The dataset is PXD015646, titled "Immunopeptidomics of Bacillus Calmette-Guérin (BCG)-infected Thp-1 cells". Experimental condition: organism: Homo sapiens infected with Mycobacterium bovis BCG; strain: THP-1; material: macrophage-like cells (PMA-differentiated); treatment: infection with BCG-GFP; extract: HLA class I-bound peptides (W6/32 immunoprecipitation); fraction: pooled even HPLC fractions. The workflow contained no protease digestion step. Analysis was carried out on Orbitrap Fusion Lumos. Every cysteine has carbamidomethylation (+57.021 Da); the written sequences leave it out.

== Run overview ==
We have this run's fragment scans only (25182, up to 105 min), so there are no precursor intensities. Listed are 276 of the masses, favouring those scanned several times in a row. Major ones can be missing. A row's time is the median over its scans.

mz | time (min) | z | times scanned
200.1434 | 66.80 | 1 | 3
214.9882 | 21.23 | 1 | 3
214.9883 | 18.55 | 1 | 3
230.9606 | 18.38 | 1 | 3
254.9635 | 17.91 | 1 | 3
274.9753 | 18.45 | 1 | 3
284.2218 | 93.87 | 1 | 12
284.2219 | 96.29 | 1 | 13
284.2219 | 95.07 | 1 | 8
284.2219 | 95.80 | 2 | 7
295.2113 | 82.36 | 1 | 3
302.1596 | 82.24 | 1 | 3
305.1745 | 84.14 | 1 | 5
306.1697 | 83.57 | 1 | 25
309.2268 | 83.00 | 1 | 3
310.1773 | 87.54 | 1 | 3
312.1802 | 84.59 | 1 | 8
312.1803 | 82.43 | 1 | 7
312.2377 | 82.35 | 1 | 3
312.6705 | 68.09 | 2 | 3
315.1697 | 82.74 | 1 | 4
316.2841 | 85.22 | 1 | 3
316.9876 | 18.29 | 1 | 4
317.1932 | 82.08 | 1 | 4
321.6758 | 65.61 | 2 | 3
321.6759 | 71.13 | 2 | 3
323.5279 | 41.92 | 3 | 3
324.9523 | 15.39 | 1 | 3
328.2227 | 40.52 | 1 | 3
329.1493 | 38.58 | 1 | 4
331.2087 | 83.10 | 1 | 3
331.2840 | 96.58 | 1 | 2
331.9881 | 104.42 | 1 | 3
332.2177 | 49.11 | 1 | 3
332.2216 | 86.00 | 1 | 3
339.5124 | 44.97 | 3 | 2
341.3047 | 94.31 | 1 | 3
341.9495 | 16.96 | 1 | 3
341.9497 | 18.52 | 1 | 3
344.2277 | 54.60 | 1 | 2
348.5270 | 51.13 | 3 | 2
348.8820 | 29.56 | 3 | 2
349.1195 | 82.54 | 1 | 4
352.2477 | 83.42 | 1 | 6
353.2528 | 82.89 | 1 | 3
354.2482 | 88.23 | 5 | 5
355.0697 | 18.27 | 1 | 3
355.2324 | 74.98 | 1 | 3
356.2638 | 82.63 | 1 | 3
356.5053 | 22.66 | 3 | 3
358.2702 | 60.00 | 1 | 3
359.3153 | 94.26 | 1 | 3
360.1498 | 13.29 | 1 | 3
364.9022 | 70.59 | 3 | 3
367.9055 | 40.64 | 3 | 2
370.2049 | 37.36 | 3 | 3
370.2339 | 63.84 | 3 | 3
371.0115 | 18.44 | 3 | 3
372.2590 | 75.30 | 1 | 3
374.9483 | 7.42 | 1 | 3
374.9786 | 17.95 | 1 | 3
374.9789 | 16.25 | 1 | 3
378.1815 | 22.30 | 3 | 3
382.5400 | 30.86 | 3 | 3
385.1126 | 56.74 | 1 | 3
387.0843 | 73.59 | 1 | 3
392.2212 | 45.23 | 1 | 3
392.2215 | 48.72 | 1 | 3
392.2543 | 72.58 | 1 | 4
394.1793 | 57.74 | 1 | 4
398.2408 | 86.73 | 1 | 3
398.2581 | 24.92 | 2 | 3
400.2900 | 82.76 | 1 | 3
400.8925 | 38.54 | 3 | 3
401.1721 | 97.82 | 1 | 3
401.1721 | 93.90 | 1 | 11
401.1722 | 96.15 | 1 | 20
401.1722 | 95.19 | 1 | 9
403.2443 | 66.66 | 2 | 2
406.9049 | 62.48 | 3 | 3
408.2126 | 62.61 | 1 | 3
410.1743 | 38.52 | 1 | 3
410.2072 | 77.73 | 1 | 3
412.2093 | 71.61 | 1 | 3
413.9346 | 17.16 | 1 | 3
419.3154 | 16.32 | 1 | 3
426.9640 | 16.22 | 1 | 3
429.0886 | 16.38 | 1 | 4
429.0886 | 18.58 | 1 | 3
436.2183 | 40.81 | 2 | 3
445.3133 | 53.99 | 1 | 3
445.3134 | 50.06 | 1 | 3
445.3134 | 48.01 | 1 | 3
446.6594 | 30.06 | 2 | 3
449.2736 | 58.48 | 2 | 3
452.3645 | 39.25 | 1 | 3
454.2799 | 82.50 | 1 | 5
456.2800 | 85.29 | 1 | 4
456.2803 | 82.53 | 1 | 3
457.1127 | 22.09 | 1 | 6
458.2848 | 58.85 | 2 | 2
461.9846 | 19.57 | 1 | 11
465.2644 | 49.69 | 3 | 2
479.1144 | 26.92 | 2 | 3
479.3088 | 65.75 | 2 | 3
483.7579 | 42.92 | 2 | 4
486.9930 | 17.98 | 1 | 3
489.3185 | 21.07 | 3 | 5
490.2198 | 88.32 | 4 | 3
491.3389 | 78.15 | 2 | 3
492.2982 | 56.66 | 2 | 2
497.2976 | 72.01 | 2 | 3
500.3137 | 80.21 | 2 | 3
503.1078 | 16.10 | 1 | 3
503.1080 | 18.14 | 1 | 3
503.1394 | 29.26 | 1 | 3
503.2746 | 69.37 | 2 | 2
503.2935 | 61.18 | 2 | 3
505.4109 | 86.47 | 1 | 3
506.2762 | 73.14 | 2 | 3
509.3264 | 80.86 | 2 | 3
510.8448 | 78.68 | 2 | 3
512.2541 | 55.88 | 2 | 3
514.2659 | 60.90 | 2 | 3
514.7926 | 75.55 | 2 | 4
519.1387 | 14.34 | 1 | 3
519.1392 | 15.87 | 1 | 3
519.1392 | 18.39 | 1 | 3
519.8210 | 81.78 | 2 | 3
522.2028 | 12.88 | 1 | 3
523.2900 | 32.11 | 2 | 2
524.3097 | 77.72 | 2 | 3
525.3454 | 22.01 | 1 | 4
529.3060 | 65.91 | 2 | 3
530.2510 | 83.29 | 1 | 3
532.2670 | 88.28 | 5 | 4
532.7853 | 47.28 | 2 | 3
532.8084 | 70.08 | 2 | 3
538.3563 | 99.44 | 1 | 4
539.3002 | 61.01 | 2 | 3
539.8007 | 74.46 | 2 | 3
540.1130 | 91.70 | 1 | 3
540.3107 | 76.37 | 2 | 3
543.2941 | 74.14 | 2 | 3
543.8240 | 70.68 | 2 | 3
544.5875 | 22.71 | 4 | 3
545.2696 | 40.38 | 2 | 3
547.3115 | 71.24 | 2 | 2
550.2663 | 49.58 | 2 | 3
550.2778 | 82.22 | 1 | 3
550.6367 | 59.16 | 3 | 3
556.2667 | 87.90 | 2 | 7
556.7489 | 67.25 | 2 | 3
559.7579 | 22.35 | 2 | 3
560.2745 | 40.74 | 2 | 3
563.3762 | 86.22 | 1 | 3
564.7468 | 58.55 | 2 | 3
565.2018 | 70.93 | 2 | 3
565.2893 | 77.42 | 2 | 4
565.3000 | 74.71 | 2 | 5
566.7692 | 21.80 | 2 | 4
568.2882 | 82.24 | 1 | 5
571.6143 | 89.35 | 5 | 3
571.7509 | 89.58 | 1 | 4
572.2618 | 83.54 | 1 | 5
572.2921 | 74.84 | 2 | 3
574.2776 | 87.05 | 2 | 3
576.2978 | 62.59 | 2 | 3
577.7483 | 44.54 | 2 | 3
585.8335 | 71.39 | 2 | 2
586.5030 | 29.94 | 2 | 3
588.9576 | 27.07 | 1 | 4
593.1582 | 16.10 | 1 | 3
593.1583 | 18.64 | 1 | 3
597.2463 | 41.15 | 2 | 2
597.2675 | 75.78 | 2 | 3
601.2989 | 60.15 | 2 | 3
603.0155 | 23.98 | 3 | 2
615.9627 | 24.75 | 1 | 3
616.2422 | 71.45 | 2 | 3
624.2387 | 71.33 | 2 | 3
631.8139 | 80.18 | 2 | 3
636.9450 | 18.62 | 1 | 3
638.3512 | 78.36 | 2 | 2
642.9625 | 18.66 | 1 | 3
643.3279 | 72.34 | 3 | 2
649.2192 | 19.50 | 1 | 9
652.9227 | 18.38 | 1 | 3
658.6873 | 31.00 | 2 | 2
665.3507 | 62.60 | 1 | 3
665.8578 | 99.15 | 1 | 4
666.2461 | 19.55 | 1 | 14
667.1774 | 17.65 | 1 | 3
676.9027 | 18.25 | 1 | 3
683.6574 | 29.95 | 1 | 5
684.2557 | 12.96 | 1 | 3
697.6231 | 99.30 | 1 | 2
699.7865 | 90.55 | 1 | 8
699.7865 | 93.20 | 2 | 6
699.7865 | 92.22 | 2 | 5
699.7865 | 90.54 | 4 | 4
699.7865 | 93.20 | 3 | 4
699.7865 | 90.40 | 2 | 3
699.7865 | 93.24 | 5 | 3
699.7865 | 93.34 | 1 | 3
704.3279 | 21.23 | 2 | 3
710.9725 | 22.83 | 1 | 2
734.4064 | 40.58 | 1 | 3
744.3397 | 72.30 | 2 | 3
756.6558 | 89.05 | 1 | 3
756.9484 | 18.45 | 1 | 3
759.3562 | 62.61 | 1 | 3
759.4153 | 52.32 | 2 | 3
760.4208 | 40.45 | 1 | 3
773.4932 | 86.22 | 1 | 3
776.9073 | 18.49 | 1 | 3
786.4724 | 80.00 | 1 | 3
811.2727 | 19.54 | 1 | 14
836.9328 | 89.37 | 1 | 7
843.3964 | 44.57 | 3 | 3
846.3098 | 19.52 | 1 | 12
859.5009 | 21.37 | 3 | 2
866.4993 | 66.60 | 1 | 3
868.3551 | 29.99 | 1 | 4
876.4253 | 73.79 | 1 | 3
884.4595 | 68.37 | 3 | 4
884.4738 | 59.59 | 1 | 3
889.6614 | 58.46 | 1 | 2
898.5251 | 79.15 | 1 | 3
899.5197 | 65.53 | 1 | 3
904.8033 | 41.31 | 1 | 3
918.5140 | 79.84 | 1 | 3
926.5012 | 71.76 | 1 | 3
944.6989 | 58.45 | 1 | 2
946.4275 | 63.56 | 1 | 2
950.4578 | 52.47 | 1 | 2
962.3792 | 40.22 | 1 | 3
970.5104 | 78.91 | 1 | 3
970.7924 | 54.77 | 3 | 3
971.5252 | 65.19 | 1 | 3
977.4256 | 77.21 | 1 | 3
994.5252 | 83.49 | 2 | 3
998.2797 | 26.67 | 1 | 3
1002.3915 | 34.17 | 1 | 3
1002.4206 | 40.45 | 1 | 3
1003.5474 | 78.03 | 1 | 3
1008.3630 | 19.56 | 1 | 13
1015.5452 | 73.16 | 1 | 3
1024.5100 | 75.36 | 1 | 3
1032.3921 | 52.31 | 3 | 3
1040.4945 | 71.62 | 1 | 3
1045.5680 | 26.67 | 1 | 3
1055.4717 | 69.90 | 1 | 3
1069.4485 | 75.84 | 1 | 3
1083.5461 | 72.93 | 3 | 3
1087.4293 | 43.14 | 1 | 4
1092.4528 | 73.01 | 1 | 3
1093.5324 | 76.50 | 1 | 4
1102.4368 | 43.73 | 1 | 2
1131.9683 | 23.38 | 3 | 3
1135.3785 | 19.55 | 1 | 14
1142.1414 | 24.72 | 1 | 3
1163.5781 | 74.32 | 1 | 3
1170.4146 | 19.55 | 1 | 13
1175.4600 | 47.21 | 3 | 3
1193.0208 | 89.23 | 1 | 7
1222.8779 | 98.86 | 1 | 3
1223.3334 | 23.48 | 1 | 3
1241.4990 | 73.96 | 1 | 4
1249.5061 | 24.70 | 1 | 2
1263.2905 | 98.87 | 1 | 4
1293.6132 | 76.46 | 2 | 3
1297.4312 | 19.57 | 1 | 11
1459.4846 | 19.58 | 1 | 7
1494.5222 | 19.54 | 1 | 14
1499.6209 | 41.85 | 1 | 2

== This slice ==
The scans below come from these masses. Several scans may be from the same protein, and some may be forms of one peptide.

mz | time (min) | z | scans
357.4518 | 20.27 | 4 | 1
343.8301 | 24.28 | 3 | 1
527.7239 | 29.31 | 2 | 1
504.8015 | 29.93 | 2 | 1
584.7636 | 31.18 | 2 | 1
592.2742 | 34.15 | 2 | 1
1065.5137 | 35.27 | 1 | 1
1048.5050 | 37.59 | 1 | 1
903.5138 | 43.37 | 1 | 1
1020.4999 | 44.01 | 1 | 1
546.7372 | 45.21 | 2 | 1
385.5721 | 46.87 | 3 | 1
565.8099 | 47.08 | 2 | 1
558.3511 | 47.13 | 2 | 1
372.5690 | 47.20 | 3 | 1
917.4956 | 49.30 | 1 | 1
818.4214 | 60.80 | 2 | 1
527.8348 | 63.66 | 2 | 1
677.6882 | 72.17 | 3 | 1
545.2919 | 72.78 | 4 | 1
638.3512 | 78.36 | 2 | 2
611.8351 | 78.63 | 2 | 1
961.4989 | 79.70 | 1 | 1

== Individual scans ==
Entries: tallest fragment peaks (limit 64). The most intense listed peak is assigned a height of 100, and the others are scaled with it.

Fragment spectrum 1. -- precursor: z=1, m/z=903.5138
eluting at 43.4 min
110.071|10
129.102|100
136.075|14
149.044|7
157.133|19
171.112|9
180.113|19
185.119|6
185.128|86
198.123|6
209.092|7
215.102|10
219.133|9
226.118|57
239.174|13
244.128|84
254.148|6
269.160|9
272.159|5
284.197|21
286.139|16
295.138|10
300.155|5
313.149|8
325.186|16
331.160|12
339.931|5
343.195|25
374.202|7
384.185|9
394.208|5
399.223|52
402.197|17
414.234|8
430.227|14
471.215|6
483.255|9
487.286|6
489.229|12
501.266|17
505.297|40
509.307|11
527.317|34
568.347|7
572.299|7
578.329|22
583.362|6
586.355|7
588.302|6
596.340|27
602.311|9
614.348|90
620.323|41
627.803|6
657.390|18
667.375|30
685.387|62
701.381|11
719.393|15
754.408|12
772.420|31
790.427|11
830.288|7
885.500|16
What each peak is:
mz,ion
219.133,y2 +SL
505.297,y5 +KSA
620.323,y6 +D
719.393,y7 +V
790.427,y8 +A
185.128,b2 +LA
284.197,b3 +V
399.223,b4 +D
527.317,b5 +K
614.348,b6 +S
685.387,b7 +A
772.420,b8 +S
272.159,y3-H2O
487.286,y5-H2O
602.311,y6-H2O
701.381,y7-H2O
509.307,b5-H2O
596.340,b6-H2O
667.375,b7-H2O
754.408,b8-H2O
157.133,a2
586.355,a6
657.390,a7
885.500,precursor-H2O
171.112,internal AV
215.102,internal VD
244.128,internal DK
286.139,internal AVD
313.149,internal DKS-H2O
331.160,internal DKS
343.195,internal VDK
374.202,internal KSAS
402.197,internal DKSA
414.234,internal AVDK
430.227,internal VDKS
Hits: {"LAVDKSASL": 0.99}

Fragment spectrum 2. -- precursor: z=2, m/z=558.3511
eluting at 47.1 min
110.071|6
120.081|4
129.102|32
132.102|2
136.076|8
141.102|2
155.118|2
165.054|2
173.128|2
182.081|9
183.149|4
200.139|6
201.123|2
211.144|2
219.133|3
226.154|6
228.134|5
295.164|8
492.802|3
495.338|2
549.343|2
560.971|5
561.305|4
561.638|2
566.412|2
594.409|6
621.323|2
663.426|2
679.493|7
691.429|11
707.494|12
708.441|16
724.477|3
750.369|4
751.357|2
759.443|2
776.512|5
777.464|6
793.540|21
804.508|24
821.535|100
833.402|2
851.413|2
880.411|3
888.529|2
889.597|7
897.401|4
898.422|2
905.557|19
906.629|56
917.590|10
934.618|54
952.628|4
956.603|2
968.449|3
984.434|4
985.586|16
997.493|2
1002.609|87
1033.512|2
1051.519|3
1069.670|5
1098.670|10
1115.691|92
What each peak is:
mz,ion
182.081,y1 +Y
295.164,y2 +L
777.464,y6
905.557,y7 +K
1002.609,y8 +P
211.144,b2 +LP
495.338,b4 +KR
594.409,b5 +V
707.494,b6 +I
821.535,b7 +N
934.618,b8 +L
888.529,y7-NH3
985.586,y8-NH3
804.508,b7-NH3
917.590,b8-NH3
183.149,a2
566.412,a5
679.493,a6
793.540,a7
906.629,a8
549.343,precursor-H2O^2
1115.691,precursor
200.139,internal IN-CO
226.154,internal PK
228.134,internal IN
136.076,Y immonium
Hits: {"LPKRVINLY": 0.99}

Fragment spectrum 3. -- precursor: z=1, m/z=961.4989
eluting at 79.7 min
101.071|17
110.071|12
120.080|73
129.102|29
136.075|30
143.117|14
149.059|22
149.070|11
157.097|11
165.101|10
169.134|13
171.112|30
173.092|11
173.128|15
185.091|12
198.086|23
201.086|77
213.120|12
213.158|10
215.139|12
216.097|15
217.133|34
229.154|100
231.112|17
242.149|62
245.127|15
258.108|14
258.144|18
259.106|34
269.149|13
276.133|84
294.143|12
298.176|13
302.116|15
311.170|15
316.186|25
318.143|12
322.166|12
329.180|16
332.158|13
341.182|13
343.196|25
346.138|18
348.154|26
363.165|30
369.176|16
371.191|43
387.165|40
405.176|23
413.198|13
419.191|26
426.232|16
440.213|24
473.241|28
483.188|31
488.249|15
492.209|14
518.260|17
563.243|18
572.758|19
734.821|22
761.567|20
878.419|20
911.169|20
What each peak is:
mz,ion
229.154,y2 +PL
316.186,y3 +S
171.112,b2 +GL
242.149,b3 +A
371.191,b4 +E
518.260,b5 +F
298.176,y3-H2O
426.232,y4-H2O
143.117,a2
343.196,a4
348.154,internal AEF
363.165,internal FQS
387.165,internal EFQ-H2O
405.176,internal EFQ
492.209,internal EFQS
101.071,Q immonium
120.080,F immonium
Hits: {"GLAEFQSPL": 0.95}

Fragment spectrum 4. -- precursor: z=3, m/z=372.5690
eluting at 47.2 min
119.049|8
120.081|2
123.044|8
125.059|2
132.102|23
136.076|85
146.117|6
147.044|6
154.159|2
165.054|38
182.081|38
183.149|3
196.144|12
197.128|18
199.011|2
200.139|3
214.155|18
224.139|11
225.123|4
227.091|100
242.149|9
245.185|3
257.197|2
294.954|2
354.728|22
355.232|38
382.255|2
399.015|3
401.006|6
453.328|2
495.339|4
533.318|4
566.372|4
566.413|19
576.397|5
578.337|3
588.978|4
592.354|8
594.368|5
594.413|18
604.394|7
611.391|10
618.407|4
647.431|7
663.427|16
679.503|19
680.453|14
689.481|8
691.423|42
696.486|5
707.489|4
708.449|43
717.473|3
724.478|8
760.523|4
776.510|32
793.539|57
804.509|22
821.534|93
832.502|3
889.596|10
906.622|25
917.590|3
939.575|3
Same neutral mass as scan 2, at another charge and at about the same time. Recurring here: that scan's b4, b5, b6, b7 and y1.
What each peak is:
mz,ion
182.081,y1 +Y
495.339,b4
594.413,b5 +V
707.489,b6 +I
821.534,b7 +N
576.397,b5-H2O
689.481,b6-H2O
804.509,b7-NH3
917.590,b8-NH3
183.149,a2
566.413,a5
793.539,a7
382.255,internal PKR
708.449,internal PKRVIN
136.076,Y immonium
Hits: {"LPKRVINLY": 0.99}

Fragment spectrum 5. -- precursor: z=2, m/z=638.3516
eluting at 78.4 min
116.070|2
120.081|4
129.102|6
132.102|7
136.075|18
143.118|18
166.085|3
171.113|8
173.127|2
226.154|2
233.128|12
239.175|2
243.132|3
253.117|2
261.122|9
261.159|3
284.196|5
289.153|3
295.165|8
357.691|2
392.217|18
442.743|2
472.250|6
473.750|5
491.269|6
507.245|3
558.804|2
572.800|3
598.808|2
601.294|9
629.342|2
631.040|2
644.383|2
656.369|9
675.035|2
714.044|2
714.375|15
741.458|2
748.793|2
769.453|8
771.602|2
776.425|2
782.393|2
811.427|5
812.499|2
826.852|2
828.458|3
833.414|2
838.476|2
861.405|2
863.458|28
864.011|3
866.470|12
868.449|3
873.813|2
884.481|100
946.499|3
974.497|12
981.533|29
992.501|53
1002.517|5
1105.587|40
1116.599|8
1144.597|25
What each peak is:
mz,ion
132.102,y1 +L
295.165,y2 +Y
392.217,y3 +P
507.245,y4 +D
776.425,y6 +RL
863.458,y7 +S
992.501,y8 +E
1105.587,y9 +L
171.113,b2 +GL
284.196,b3 +L
656.369,b6 +ESR
769.453,b7 +L
884.481,b8 +D
442.743,b8^2
981.533,b9 +P
491.269,b9^2
1144.597,b10 +Y
572.800,b10^2
974.497,y8-H2O
866.470,b8-H2O
143.118,a2
741.458,a7
1116.599,a10
629.342,precursor-H2O^2
233.128,internal PY-CO
243.132,internal LE
261.122,internal PY
472.250,internal SRLD
136.075,Y immonium
Hits: {"GLLESRLDPYL": 0.99}

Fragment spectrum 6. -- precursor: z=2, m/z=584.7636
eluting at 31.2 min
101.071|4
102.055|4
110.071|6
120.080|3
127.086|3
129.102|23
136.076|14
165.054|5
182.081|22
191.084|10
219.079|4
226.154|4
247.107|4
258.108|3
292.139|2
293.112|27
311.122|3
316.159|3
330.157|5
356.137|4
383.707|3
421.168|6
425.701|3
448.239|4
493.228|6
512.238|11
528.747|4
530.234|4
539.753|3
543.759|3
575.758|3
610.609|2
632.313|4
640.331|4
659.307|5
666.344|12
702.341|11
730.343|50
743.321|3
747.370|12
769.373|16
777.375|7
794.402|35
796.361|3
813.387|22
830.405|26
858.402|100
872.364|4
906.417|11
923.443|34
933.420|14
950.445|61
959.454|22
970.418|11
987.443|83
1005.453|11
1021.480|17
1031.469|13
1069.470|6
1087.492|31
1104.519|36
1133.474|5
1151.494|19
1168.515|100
What each peak is:
mz,ion
182.081,y1 +Y
311.122,y2 +E
813.387,y6
950.445,y7 +H
1021.480,y8 +A
219.079,b2 +M[Oxidation]A
356.137,b3 +H
512.238,b4 +R
659.307,b5 +F
330.157,b5^2
730.343,b6 +A
858.402,b7 +Q
987.443,b8 +E
293.112,y2-H2O
421.168,y3-H2O
796.361,y6-NH3
933.420,y7-NH3
292.139,b3-CH4SO
448.239,b4-CH4SO
666.344,b6-CH4SO
794.402,b7-CH4SO
923.443,b8-CH4SO
970.418,b8-NH3
191.084,a2
830.405,a7
959.454,a8
575.758,precursor-H2O^2
1168.515,precursor
258.108,internal QE
101.071,Q immonium
102.055,E immonium
110.071,H immonium
120.080,F immonium
136.076,Y immonium
Hits: {"M[Oxidation]AHRFAQEY": 0.99}

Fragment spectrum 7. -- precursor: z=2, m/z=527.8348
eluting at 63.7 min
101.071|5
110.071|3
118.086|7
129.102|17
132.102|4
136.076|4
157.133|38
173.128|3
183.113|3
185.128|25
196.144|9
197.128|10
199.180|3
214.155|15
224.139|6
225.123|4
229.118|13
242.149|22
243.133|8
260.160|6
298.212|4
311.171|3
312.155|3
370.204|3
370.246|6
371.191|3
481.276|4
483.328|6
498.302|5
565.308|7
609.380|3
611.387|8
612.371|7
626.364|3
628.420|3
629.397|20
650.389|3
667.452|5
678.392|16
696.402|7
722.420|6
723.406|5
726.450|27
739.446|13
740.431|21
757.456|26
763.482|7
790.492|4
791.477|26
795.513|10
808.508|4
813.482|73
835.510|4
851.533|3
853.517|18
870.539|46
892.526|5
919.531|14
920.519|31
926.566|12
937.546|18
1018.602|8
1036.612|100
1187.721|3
What each peak is:
mz,ion
132.102,y1 +L
260.160,y2 +Q
629.397,y5 +KLQ
757.456,y6 +Q
870.539,y7 +L
185.128,b2 +AL
298.212,b3 +L
667.452,b6 +QKL
795.513,b7 +Q
242.149,y2-H2O
243.133,y2-NH3
371.191,y3-NH3
612.371,y5-NH3
740.431,y6-NH3
853.517,y7-NH3
157.133,a2
370.246,internal LQK
483.328,internal LLQK
498.302,internal QKLQ
101.071,Q immonium
Hits: {"ALLQKLQQL": 0.99}

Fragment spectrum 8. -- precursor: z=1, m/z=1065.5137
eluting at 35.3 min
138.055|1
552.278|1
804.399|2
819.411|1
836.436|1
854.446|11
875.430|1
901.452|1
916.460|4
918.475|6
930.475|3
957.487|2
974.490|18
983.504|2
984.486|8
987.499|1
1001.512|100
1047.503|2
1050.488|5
What each peak is:
mz,ion
918.475,y8
804.399,y7-NH3
901.452,y8-NH3
552.278,b6-CH4SO
836.436,b8-CH4SO
1001.512,precursor-CH4SO
1047.503,precursor-H2O
Hits: {"M[Oxidation]PNGTVQRF": 0.60}

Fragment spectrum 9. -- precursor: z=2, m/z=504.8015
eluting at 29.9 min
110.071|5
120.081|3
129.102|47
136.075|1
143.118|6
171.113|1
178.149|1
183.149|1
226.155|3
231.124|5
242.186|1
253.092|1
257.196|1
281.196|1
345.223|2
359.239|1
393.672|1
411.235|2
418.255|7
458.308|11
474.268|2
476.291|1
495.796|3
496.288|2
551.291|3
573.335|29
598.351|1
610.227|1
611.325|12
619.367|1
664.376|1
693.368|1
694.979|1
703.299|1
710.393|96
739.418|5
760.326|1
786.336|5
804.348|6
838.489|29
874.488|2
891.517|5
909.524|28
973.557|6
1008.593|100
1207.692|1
What each peak is:
mz,ion
345.223,y3 +ARV
458.308,y4 +I
573.335,y5 +D
710.393,y6 +H
838.489,y7 +K
476.291,y8^2 +L
171.113,b2 +GL
551.291,b5 +KHD
664.376,b6 +I
891.517,b8 +AR
693.368,y6-NH3
411.235,y7-NH3^2
281.196,b3-H2O
418.255,b4-H2O
874.488,b8-NH3
143.118,a2
495.796,precursor-H2O^2
496.288,precursor-NH3^2
1008.593,precursor
242.186,internal LK
253.092,internal HD
110.071,H immonium
Hits: {"GLKHDIARV": 0.99}

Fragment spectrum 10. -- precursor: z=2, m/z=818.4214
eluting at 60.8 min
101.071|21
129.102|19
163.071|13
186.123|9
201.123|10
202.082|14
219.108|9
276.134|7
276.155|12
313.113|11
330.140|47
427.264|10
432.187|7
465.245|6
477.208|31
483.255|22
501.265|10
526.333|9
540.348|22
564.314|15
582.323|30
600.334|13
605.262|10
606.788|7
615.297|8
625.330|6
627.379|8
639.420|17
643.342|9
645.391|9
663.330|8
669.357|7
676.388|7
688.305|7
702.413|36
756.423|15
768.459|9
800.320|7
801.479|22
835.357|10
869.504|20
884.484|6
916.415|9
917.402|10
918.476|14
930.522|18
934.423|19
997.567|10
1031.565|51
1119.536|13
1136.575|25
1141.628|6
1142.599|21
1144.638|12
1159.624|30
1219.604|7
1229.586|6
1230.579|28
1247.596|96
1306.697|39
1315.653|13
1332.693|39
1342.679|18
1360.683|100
What each peak is:
mz,ion
163.071,y2 +SG
276.155,y3 +I
645.391,y6 +KQL
702.413,y7 +G
801.479,y8 +V
930.522,y9 +E
1031.565,y10 +T
1159.624,y11 +Q
1306.697,y12 +F
202.082,b2 +SN
330.140,b3 +Q
477.208,b4 +F
605.262,b5 +Q
835.357,b7 +TE
934.423,b8 +V
1119.536,b10 +GK
1247.596,b11 +Q
1360.683,b12 +L
627.379,y6-H2O
1142.599,y11-NH3
313.113,b3-NH3
688.305,b6-H2O
916.415,b8-H2O
917.402,b8-NH3
1229.586,b11-H2O
1230.579,b11-NH3
615.297,b11-H2O^2
1342.679,b12-H2O
1219.604,a11
1332.693,a12
186.123,internal GK
201.123,internal IS
276.134,internal QF
427.264,internal GKQL
101.071,Q immonium
Hits: {"SNQFQTEVGKQLISG": 0.99}

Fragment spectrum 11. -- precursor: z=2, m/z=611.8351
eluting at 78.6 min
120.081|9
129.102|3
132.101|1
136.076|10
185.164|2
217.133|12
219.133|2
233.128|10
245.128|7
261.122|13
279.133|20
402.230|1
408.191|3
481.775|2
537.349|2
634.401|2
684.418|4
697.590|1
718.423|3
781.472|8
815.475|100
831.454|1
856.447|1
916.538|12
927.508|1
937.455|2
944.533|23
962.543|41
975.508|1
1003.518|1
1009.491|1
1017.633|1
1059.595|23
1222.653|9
What each peak is:
mz,ion
279.133,y2 +PY
718.423,y6
815.475,y7 +P
962.543,y8 +F
481.775,y8^2
1059.595,y9 +P
261.122,b2 +YP
408.191,b3 +F
831.454,b7
944.533,b8 +L
927.508,b8-NH3
233.128,a2
916.538,a8
1222.653,precursor
217.133,internal PF-CO
245.128,internal PF
537.349,internal PGRLL
634.401,internal PGRLLP
120.081,F immonium
136.076,Y immonium
Hits: {"YPFPGRLLPY": 0.99}

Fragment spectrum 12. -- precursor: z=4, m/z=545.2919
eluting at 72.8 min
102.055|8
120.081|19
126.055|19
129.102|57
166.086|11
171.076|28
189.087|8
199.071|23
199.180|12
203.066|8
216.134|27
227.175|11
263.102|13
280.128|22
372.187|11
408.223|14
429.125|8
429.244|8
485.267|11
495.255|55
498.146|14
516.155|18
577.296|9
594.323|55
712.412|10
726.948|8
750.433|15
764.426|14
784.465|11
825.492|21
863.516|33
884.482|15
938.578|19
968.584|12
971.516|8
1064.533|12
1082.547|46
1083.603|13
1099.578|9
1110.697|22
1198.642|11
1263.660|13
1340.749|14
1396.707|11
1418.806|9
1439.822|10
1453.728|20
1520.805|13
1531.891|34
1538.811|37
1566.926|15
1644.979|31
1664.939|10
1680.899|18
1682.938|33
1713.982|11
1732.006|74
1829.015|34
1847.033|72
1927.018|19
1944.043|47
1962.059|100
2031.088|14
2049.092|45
What each peak is:
mz,ion
166.086,y1 +F
280.128,y2 +N
408.223,y3 +K
495.255,y4 +S
594.323,y5 +V
764.426,y7 +GI
1418.806,y13
1531.891,y14 +L
1644.979,y15 +I
1732.006,y16 +S
1847.033,y17 +D
1962.059,y18 +D
2049.092,y19 +S
263.102,y2-NH3
577.296,y5-NH3
1713.982,y16-H2O
1829.015,y17-H2O
1944.043,y18-H2O
2031.088,y19-H2O
199.071,b2-H2O
429.125,b4-H2O
516.155,b5-H2O
1082.547,b10-H2O
1396.707,b13-H2O
1453.728,b14-H2O
102.055,a1
189.087,a2
199.180,internal IL-CO
203.066,internal SD
216.134,internal SK
227.175,internal IL
372.187,internal KADG
429.244,internal VSKN
120.081,F immonium
Hits: {"ESDDSILRLAKADGIVSKNF": 0.99}

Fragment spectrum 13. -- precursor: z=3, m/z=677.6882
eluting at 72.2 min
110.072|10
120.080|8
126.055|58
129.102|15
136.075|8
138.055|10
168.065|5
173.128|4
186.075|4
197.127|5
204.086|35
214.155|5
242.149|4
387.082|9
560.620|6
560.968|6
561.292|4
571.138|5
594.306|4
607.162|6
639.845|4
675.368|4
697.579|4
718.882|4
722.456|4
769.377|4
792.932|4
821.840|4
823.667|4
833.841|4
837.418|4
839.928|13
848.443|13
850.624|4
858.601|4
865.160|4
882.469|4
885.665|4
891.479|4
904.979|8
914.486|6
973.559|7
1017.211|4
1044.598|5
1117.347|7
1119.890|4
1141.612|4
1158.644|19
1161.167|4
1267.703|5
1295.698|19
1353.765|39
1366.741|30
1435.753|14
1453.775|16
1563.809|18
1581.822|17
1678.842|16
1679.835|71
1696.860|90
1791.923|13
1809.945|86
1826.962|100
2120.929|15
What each peak is: -
Hits: unassigned

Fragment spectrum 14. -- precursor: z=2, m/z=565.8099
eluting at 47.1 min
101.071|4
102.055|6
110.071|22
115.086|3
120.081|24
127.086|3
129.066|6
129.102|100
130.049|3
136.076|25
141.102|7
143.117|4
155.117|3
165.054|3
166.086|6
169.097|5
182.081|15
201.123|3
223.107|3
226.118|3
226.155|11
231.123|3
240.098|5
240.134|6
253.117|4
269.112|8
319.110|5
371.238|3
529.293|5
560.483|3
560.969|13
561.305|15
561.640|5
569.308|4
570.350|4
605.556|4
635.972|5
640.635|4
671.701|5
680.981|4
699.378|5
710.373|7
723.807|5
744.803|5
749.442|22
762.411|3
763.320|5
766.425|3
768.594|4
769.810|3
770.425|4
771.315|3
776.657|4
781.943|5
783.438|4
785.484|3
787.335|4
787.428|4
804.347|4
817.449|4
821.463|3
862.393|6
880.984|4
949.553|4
What each peak is: -
Hits: none found

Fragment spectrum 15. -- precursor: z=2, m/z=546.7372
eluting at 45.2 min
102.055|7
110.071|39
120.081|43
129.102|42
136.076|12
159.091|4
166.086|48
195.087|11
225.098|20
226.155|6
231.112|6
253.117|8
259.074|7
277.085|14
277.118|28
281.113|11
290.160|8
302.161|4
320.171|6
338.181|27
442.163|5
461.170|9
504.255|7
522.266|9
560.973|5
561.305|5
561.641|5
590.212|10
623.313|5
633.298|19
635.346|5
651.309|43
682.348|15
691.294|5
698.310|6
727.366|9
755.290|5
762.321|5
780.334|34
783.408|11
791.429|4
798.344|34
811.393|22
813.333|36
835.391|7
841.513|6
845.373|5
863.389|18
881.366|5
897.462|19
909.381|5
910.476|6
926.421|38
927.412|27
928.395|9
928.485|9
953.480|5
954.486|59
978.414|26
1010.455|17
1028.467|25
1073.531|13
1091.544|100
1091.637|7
What each peak is:
mz,ion
166.086,y1 +F
442.163,y3 +M[Oxidation]E
755.290,y6 +PSE
225.098,b2 +HS
338.181,b3 +I
522.266,b5 +PS
651.309,b6 +E
798.344,b7 +M[Oxidation]
277.118,y2-H2O
691.294,y6-CH4SO
320.171,b3-H2O
504.255,b5-H2O
633.298,b6-H2O
780.334,b7-H2O
863.389,b8-CH4SO
909.381,b8-H2O
623.313,a6
461.170,internal PSEM[Oxidation]
590.212,internal PSEM[Oxidation]E
102.055,E immonium
110.071,H immonium
120.081,F immonium
Hits: {"HSIPSEM[Oxidation]EF": 0.99}

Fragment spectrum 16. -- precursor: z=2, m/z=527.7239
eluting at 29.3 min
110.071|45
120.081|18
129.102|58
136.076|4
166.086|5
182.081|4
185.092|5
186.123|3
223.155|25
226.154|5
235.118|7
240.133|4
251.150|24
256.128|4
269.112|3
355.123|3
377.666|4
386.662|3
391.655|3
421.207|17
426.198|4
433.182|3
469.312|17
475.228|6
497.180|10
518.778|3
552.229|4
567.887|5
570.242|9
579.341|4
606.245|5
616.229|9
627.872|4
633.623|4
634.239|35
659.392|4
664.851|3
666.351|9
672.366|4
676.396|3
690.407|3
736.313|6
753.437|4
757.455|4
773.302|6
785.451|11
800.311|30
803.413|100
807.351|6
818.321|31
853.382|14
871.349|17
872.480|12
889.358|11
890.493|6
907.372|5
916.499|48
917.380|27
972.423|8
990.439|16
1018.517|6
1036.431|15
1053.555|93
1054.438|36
What each peak is:
mz,ion
166.086,y1 +F
421.207,y4 +PSA
917.380,y8
235.118,b2 +HP
497.180,b4 +M[Oxidation]D
634.239,b5 +H
818.321,b7 +PS
889.358,b8 +A
853.382,y8-CH4SO
433.182,b4-CH4SO
570.242,b5-CH4SO
616.229,b5-H2O
800.311,b7-H2O
871.349,b8-H2O
606.245,a5
1054.438,precursor
256.128,internal PSA
110.071,H immonium
120.081,F immonium
Hits: {"HPM[Oxidation]DHPSAF": 0.99}

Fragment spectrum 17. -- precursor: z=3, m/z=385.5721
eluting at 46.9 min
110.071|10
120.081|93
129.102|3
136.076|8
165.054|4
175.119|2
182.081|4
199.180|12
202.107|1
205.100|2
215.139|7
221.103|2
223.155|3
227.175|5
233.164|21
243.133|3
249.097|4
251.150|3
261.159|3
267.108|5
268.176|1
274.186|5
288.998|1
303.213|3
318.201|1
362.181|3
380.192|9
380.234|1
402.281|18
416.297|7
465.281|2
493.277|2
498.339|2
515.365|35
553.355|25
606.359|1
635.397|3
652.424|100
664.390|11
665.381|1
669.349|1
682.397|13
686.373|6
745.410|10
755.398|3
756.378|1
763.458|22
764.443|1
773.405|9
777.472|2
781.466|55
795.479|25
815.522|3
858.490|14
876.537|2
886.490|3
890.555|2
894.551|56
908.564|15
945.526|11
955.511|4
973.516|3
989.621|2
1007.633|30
What each peak is:
mz,ion
274.186,y2 +RV
402.281,y3 +K
515.365,y4 +L
652.424,y5 +H
781.466,y6 +E
894.551,y7 +L
1007.633,y8 +L
261.159,b2 +FL
498.339,y4-NH3
635.397,y5-NH3
318.201,y5-NH3^2
763.458,y6-H2O
764.443,y6-NH3
876.537,y7-H2O
989.621,y8-H2O
233.164,a2
199.180,internal LL-CO
215.139,internal LE-CO
223.155,internal HL-CO
227.175,internal LL
243.133,internal LE
249.097,internal EH-H2O
251.150,internal HL
267.108,internal EH
362.181,internal LEH-H2O
380.192,internal LEH
493.277,internal LLEH
110.071,H immonium
120.081,F immonium
Hits: {"FLLEHLKRV": 0.99}

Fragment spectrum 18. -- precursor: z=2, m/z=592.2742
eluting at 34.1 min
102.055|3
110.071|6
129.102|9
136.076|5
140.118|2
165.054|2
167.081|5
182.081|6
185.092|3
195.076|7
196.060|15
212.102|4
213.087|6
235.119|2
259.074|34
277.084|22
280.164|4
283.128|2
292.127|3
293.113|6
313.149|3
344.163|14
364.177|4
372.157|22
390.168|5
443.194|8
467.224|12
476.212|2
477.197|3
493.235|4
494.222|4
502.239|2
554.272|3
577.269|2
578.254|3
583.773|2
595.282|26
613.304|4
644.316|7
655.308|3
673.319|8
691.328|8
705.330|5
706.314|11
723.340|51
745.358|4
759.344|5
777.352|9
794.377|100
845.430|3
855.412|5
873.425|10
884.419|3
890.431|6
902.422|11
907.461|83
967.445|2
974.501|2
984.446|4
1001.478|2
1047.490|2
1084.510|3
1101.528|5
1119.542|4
What each peak is:
mz,ion
182.081,y1 +Y
467.224,y3 +RE
595.282,y4 +Q
723.340,y5 +Q
794.377,y6 +A
907.461,y7 +I
277.084,b2 +EM[Oxidation]
390.168,b3 +I
873.425,b7
293.113,y2-H2O
577.269,y4-H2O
578.254,y4-NH3
705.330,y5-H2O
706.314,y5-NH3
777.352,y6-NH3
890.431,y7-NH3
213.087,b2-CH4SO
259.074,b2-H2O
372.157,b3-H2O
443.194,b4-H2O
855.412,b7-H2O
984.446,b8-H2O
102.055,a1
845.430,a7
136.076,Y immonium
Hits: {"EM[Oxidation]IAQQREY": 0.99}
Probably mixed in: HPFHATPNTY, 2+, precursor 592.78. Ions: b2 235.119, y2 283.128, y4 494.222, b6 691.328, b8 902.422, y9 1047.490

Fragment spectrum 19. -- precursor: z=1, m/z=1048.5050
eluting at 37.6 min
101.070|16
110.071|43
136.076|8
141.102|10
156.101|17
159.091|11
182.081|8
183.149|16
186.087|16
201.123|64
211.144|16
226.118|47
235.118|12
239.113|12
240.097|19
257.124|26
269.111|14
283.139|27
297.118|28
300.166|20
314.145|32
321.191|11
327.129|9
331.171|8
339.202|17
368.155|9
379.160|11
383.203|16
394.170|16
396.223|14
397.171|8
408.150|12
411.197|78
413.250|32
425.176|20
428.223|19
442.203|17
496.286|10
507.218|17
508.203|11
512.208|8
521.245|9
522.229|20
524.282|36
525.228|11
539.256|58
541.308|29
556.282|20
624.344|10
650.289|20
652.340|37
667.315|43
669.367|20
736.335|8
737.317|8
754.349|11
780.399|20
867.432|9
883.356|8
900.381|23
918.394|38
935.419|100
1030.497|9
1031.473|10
What each peak is:
mz,ion
182.081,y1 +Y
269.111,y2 +S
397.171,y3 +Q
525.228,y4 +Q
935.419,y8
211.144,b2 +IP
339.202,b3 +Q
396.223,b4 +G
524.282,b5 +Q
652.340,b6 +Q
780.399,b7 +Q
867.432,b8 +S
379.160,y3-H2O
507.218,y4-H2O
508.203,y4-NH3
918.394,y8-NH3
183.149,a2
496.286,a5
624.344,a6
1030.497,precursor-H2O
1031.473,precursor-NH3
283.139,internal PQG
314.145,internal QGQ
411.197,internal PQGQ
442.203,internal QGQQ
539.256,internal PQGQQ
667.315,internal PQGQQQ
101.070,Q immonium
136.076,Y immonium
Hits: {"IPQGQQQSY": 0.99}

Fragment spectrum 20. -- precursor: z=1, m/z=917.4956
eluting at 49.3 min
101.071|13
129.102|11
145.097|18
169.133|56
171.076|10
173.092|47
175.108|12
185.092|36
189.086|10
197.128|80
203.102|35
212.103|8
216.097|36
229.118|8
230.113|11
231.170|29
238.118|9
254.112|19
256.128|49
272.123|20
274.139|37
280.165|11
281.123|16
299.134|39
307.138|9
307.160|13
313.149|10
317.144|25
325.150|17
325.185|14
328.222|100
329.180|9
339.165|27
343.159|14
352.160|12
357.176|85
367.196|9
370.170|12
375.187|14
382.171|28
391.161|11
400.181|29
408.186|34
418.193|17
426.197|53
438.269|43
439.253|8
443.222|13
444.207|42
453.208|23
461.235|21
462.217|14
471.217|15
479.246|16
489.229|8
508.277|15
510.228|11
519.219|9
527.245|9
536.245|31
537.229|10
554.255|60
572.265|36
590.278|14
What each peak is:
mz,ion
231.170,y2 +VL
328.222,y3 +P
173.092,b2 +TA
274.139,b3 +T
375.187,b4 +T
462.217,b5 +S
590.278,b6 +Q
438.269,y4-H2O
439.253,y4-NH3
357.176,b4-H2O
444.207,b5-H2O
572.265,b6-H2O
145.097,a2
299.134,internal TSQ-H2O
313.149,internal SQP
317.144,internal TSQ
325.185,internal QPV
418.193,internal TTSQ
101.071,Q immonium
Hits: {"TATTSQPVL": 0.99}

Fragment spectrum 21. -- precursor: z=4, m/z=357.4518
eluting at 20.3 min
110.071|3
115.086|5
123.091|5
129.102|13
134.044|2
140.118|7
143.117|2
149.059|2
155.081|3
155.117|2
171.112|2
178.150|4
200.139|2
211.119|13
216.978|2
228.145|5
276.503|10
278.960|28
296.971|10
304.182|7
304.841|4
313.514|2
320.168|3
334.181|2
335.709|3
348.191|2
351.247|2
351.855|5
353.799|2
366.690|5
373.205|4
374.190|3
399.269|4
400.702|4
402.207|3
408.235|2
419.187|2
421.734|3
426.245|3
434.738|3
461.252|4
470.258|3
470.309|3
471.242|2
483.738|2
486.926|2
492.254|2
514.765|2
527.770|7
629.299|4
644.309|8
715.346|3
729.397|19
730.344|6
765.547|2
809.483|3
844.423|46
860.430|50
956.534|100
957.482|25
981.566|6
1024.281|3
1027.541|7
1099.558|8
What each peak is:
mz,ion
134.044,y1 +D
366.690,y7^2
402.207,y8^2 +A
860.430,y9 +G
957.482,y10 +P
514.765,y11^2 +A
1099.558,y12 +A
200.139,b2 +AK
399.269,b4 +KA
470.309,b5 +A
644.309,y6-NH3
715.346,y7-NH3
304.182,b7-NH3^2
Hits: {"AKKAAPGAAGSRRAD": 0.99}

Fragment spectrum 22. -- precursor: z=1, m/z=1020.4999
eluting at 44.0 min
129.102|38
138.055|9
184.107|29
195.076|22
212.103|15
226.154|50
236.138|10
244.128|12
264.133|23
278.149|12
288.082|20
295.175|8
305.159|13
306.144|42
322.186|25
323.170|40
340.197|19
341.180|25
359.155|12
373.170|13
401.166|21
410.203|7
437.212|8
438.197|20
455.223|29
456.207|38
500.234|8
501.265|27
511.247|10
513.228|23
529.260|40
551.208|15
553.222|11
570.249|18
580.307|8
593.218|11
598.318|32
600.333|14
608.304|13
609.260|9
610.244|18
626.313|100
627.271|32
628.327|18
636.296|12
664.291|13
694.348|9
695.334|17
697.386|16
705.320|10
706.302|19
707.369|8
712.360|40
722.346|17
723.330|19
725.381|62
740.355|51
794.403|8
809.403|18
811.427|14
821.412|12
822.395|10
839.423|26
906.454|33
What each peak is:
mz,ion
809.403,y7
906.454,y8 +P
212.103,b2 +NP
340.197,b3 +K
455.223,b4 +D
570.249,b5 +D
627.271,b6 +G
740.355,b7 +I
839.423,b8 +V
437.212,b4-H2O
438.197,b4-NH3
553.222,b5-NH3
609.260,b6-H2O
610.244,b6-NH3
722.346,b7-H2O
723.330,b7-NH3
821.412,b8-H2O
822.395,b8-NH3
184.107,a2
712.360,a7
811.427,a8
288.082,internal DDG
341.180,internal PKD
359.155,internal KDD
401.166,internal DDGI
456.207,internal PKDD
513.228,internal PKDDG
626.313,internal PKDDGI
Hits: {"NPKDDGIVY": 0.99}

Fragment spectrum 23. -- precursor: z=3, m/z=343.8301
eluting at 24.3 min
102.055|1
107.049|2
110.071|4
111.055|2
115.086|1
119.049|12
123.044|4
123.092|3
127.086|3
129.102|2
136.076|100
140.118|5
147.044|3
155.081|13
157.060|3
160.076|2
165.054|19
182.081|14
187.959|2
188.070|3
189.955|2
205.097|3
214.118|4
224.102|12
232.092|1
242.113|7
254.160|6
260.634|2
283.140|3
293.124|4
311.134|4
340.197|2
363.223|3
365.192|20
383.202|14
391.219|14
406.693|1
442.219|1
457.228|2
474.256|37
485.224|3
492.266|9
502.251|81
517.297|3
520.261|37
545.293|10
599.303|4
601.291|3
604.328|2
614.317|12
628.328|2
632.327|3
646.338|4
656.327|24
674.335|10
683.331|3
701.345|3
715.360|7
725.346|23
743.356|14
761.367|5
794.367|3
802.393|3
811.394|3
What each peak is:
mz,ion
182.081,y1 +Y
383.202,b3 +EPR
520.261,b4 +H
260.634,b4^2
674.335,b6 +PG
761.367,b7 +S
365.192,b3-H2O
502.251,b4-H2O
599.303,b5-H2O
656.327,b6-H2O
743.356,b7-H2O
102.055,a1
492.266,a4
646.338,a6
127.086,internal PG-CO
155.081,internal PG
224.102,internal PGS-H2O
232.092,internal GSS
242.113,internal PGS
254.160,internal PR
391.219,internal PRH
545.293,internal PRHPG
632.327,internal PRHPGS
110.071,H immonium
136.076,Y immonium
Hits: {"EPRHPGSSY": 0.99}

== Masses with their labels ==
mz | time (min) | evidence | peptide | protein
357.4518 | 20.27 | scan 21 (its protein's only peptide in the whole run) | AKKAAPGAAGSRRAD | H1-10 (rests on one peptide)
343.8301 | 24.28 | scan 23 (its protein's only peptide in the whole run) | EPRHPGSSY | EP400 (rests on one peptide)
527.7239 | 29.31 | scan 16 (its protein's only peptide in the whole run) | HPM[Oxidation]DHPSAF | PALM2AKAP2 (rests on one peptide)
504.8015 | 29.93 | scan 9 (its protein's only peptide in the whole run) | GLKHDIARV | CLEC17A (rests on one peptide)
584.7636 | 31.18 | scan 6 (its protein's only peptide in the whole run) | M[Oxidation]AHRFAQEY | ADPRS (rests on one peptide)
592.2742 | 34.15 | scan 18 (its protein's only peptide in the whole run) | EM[Oxidation]IAQQREY | SMNDC1 (rests on one peptide)
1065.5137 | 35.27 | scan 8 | M[Oxidation]PNGTVQRF (uncertain) | BPTF, if the peptide is right
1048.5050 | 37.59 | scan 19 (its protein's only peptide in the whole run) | IPQGQQQSY | QRICH1 (rests on one peptide)
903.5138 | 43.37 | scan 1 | LAVDKSASL | SPEN
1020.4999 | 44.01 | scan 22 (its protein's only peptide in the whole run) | NPKDDGIVY | PILRA (rests on one peptide)
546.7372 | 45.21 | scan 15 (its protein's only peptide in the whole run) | HSIPSEM[Oxidation]EF | POLR2G (rests on one peptide)
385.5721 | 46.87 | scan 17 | FLLEHLKRV | ABR
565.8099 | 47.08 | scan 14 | not assigned | -
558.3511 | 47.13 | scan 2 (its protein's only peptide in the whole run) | LPKRVINLY | NF2 (rests on one peptide)
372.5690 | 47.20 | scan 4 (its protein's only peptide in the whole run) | LPKRVINLY | NF2 (rests on one peptide)
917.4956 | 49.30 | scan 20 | TATTSQPVL | ABR
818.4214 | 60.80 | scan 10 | SNQFQTEVGKQLISG | ITGB2
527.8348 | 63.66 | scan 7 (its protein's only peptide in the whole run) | ALLQKLQQL | PLD4 (rests on one peptide)
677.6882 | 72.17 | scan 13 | not assigned | -
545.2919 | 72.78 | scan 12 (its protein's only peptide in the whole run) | ESDDSILRLAKADGIVSKNF | RPS21 (rests on one peptide)
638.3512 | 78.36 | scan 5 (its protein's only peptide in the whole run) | GLLESRLDPYL | ANAPC2 (rests on one peptide)
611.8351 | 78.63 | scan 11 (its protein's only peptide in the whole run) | YPFPGRLLPY | TRIM68 (rests on one peptide)
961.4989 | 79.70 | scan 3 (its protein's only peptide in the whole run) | GLAEFQSPL | CRTC2 (rests on one peptide)

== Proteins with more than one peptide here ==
- Scans 17 and 20: 2 peptides of Active breakpoint cluster region-related protein (ABR, Q12979, Homo sapiens). These scans cover residues 123-131 and 774-782 of its 859 residues.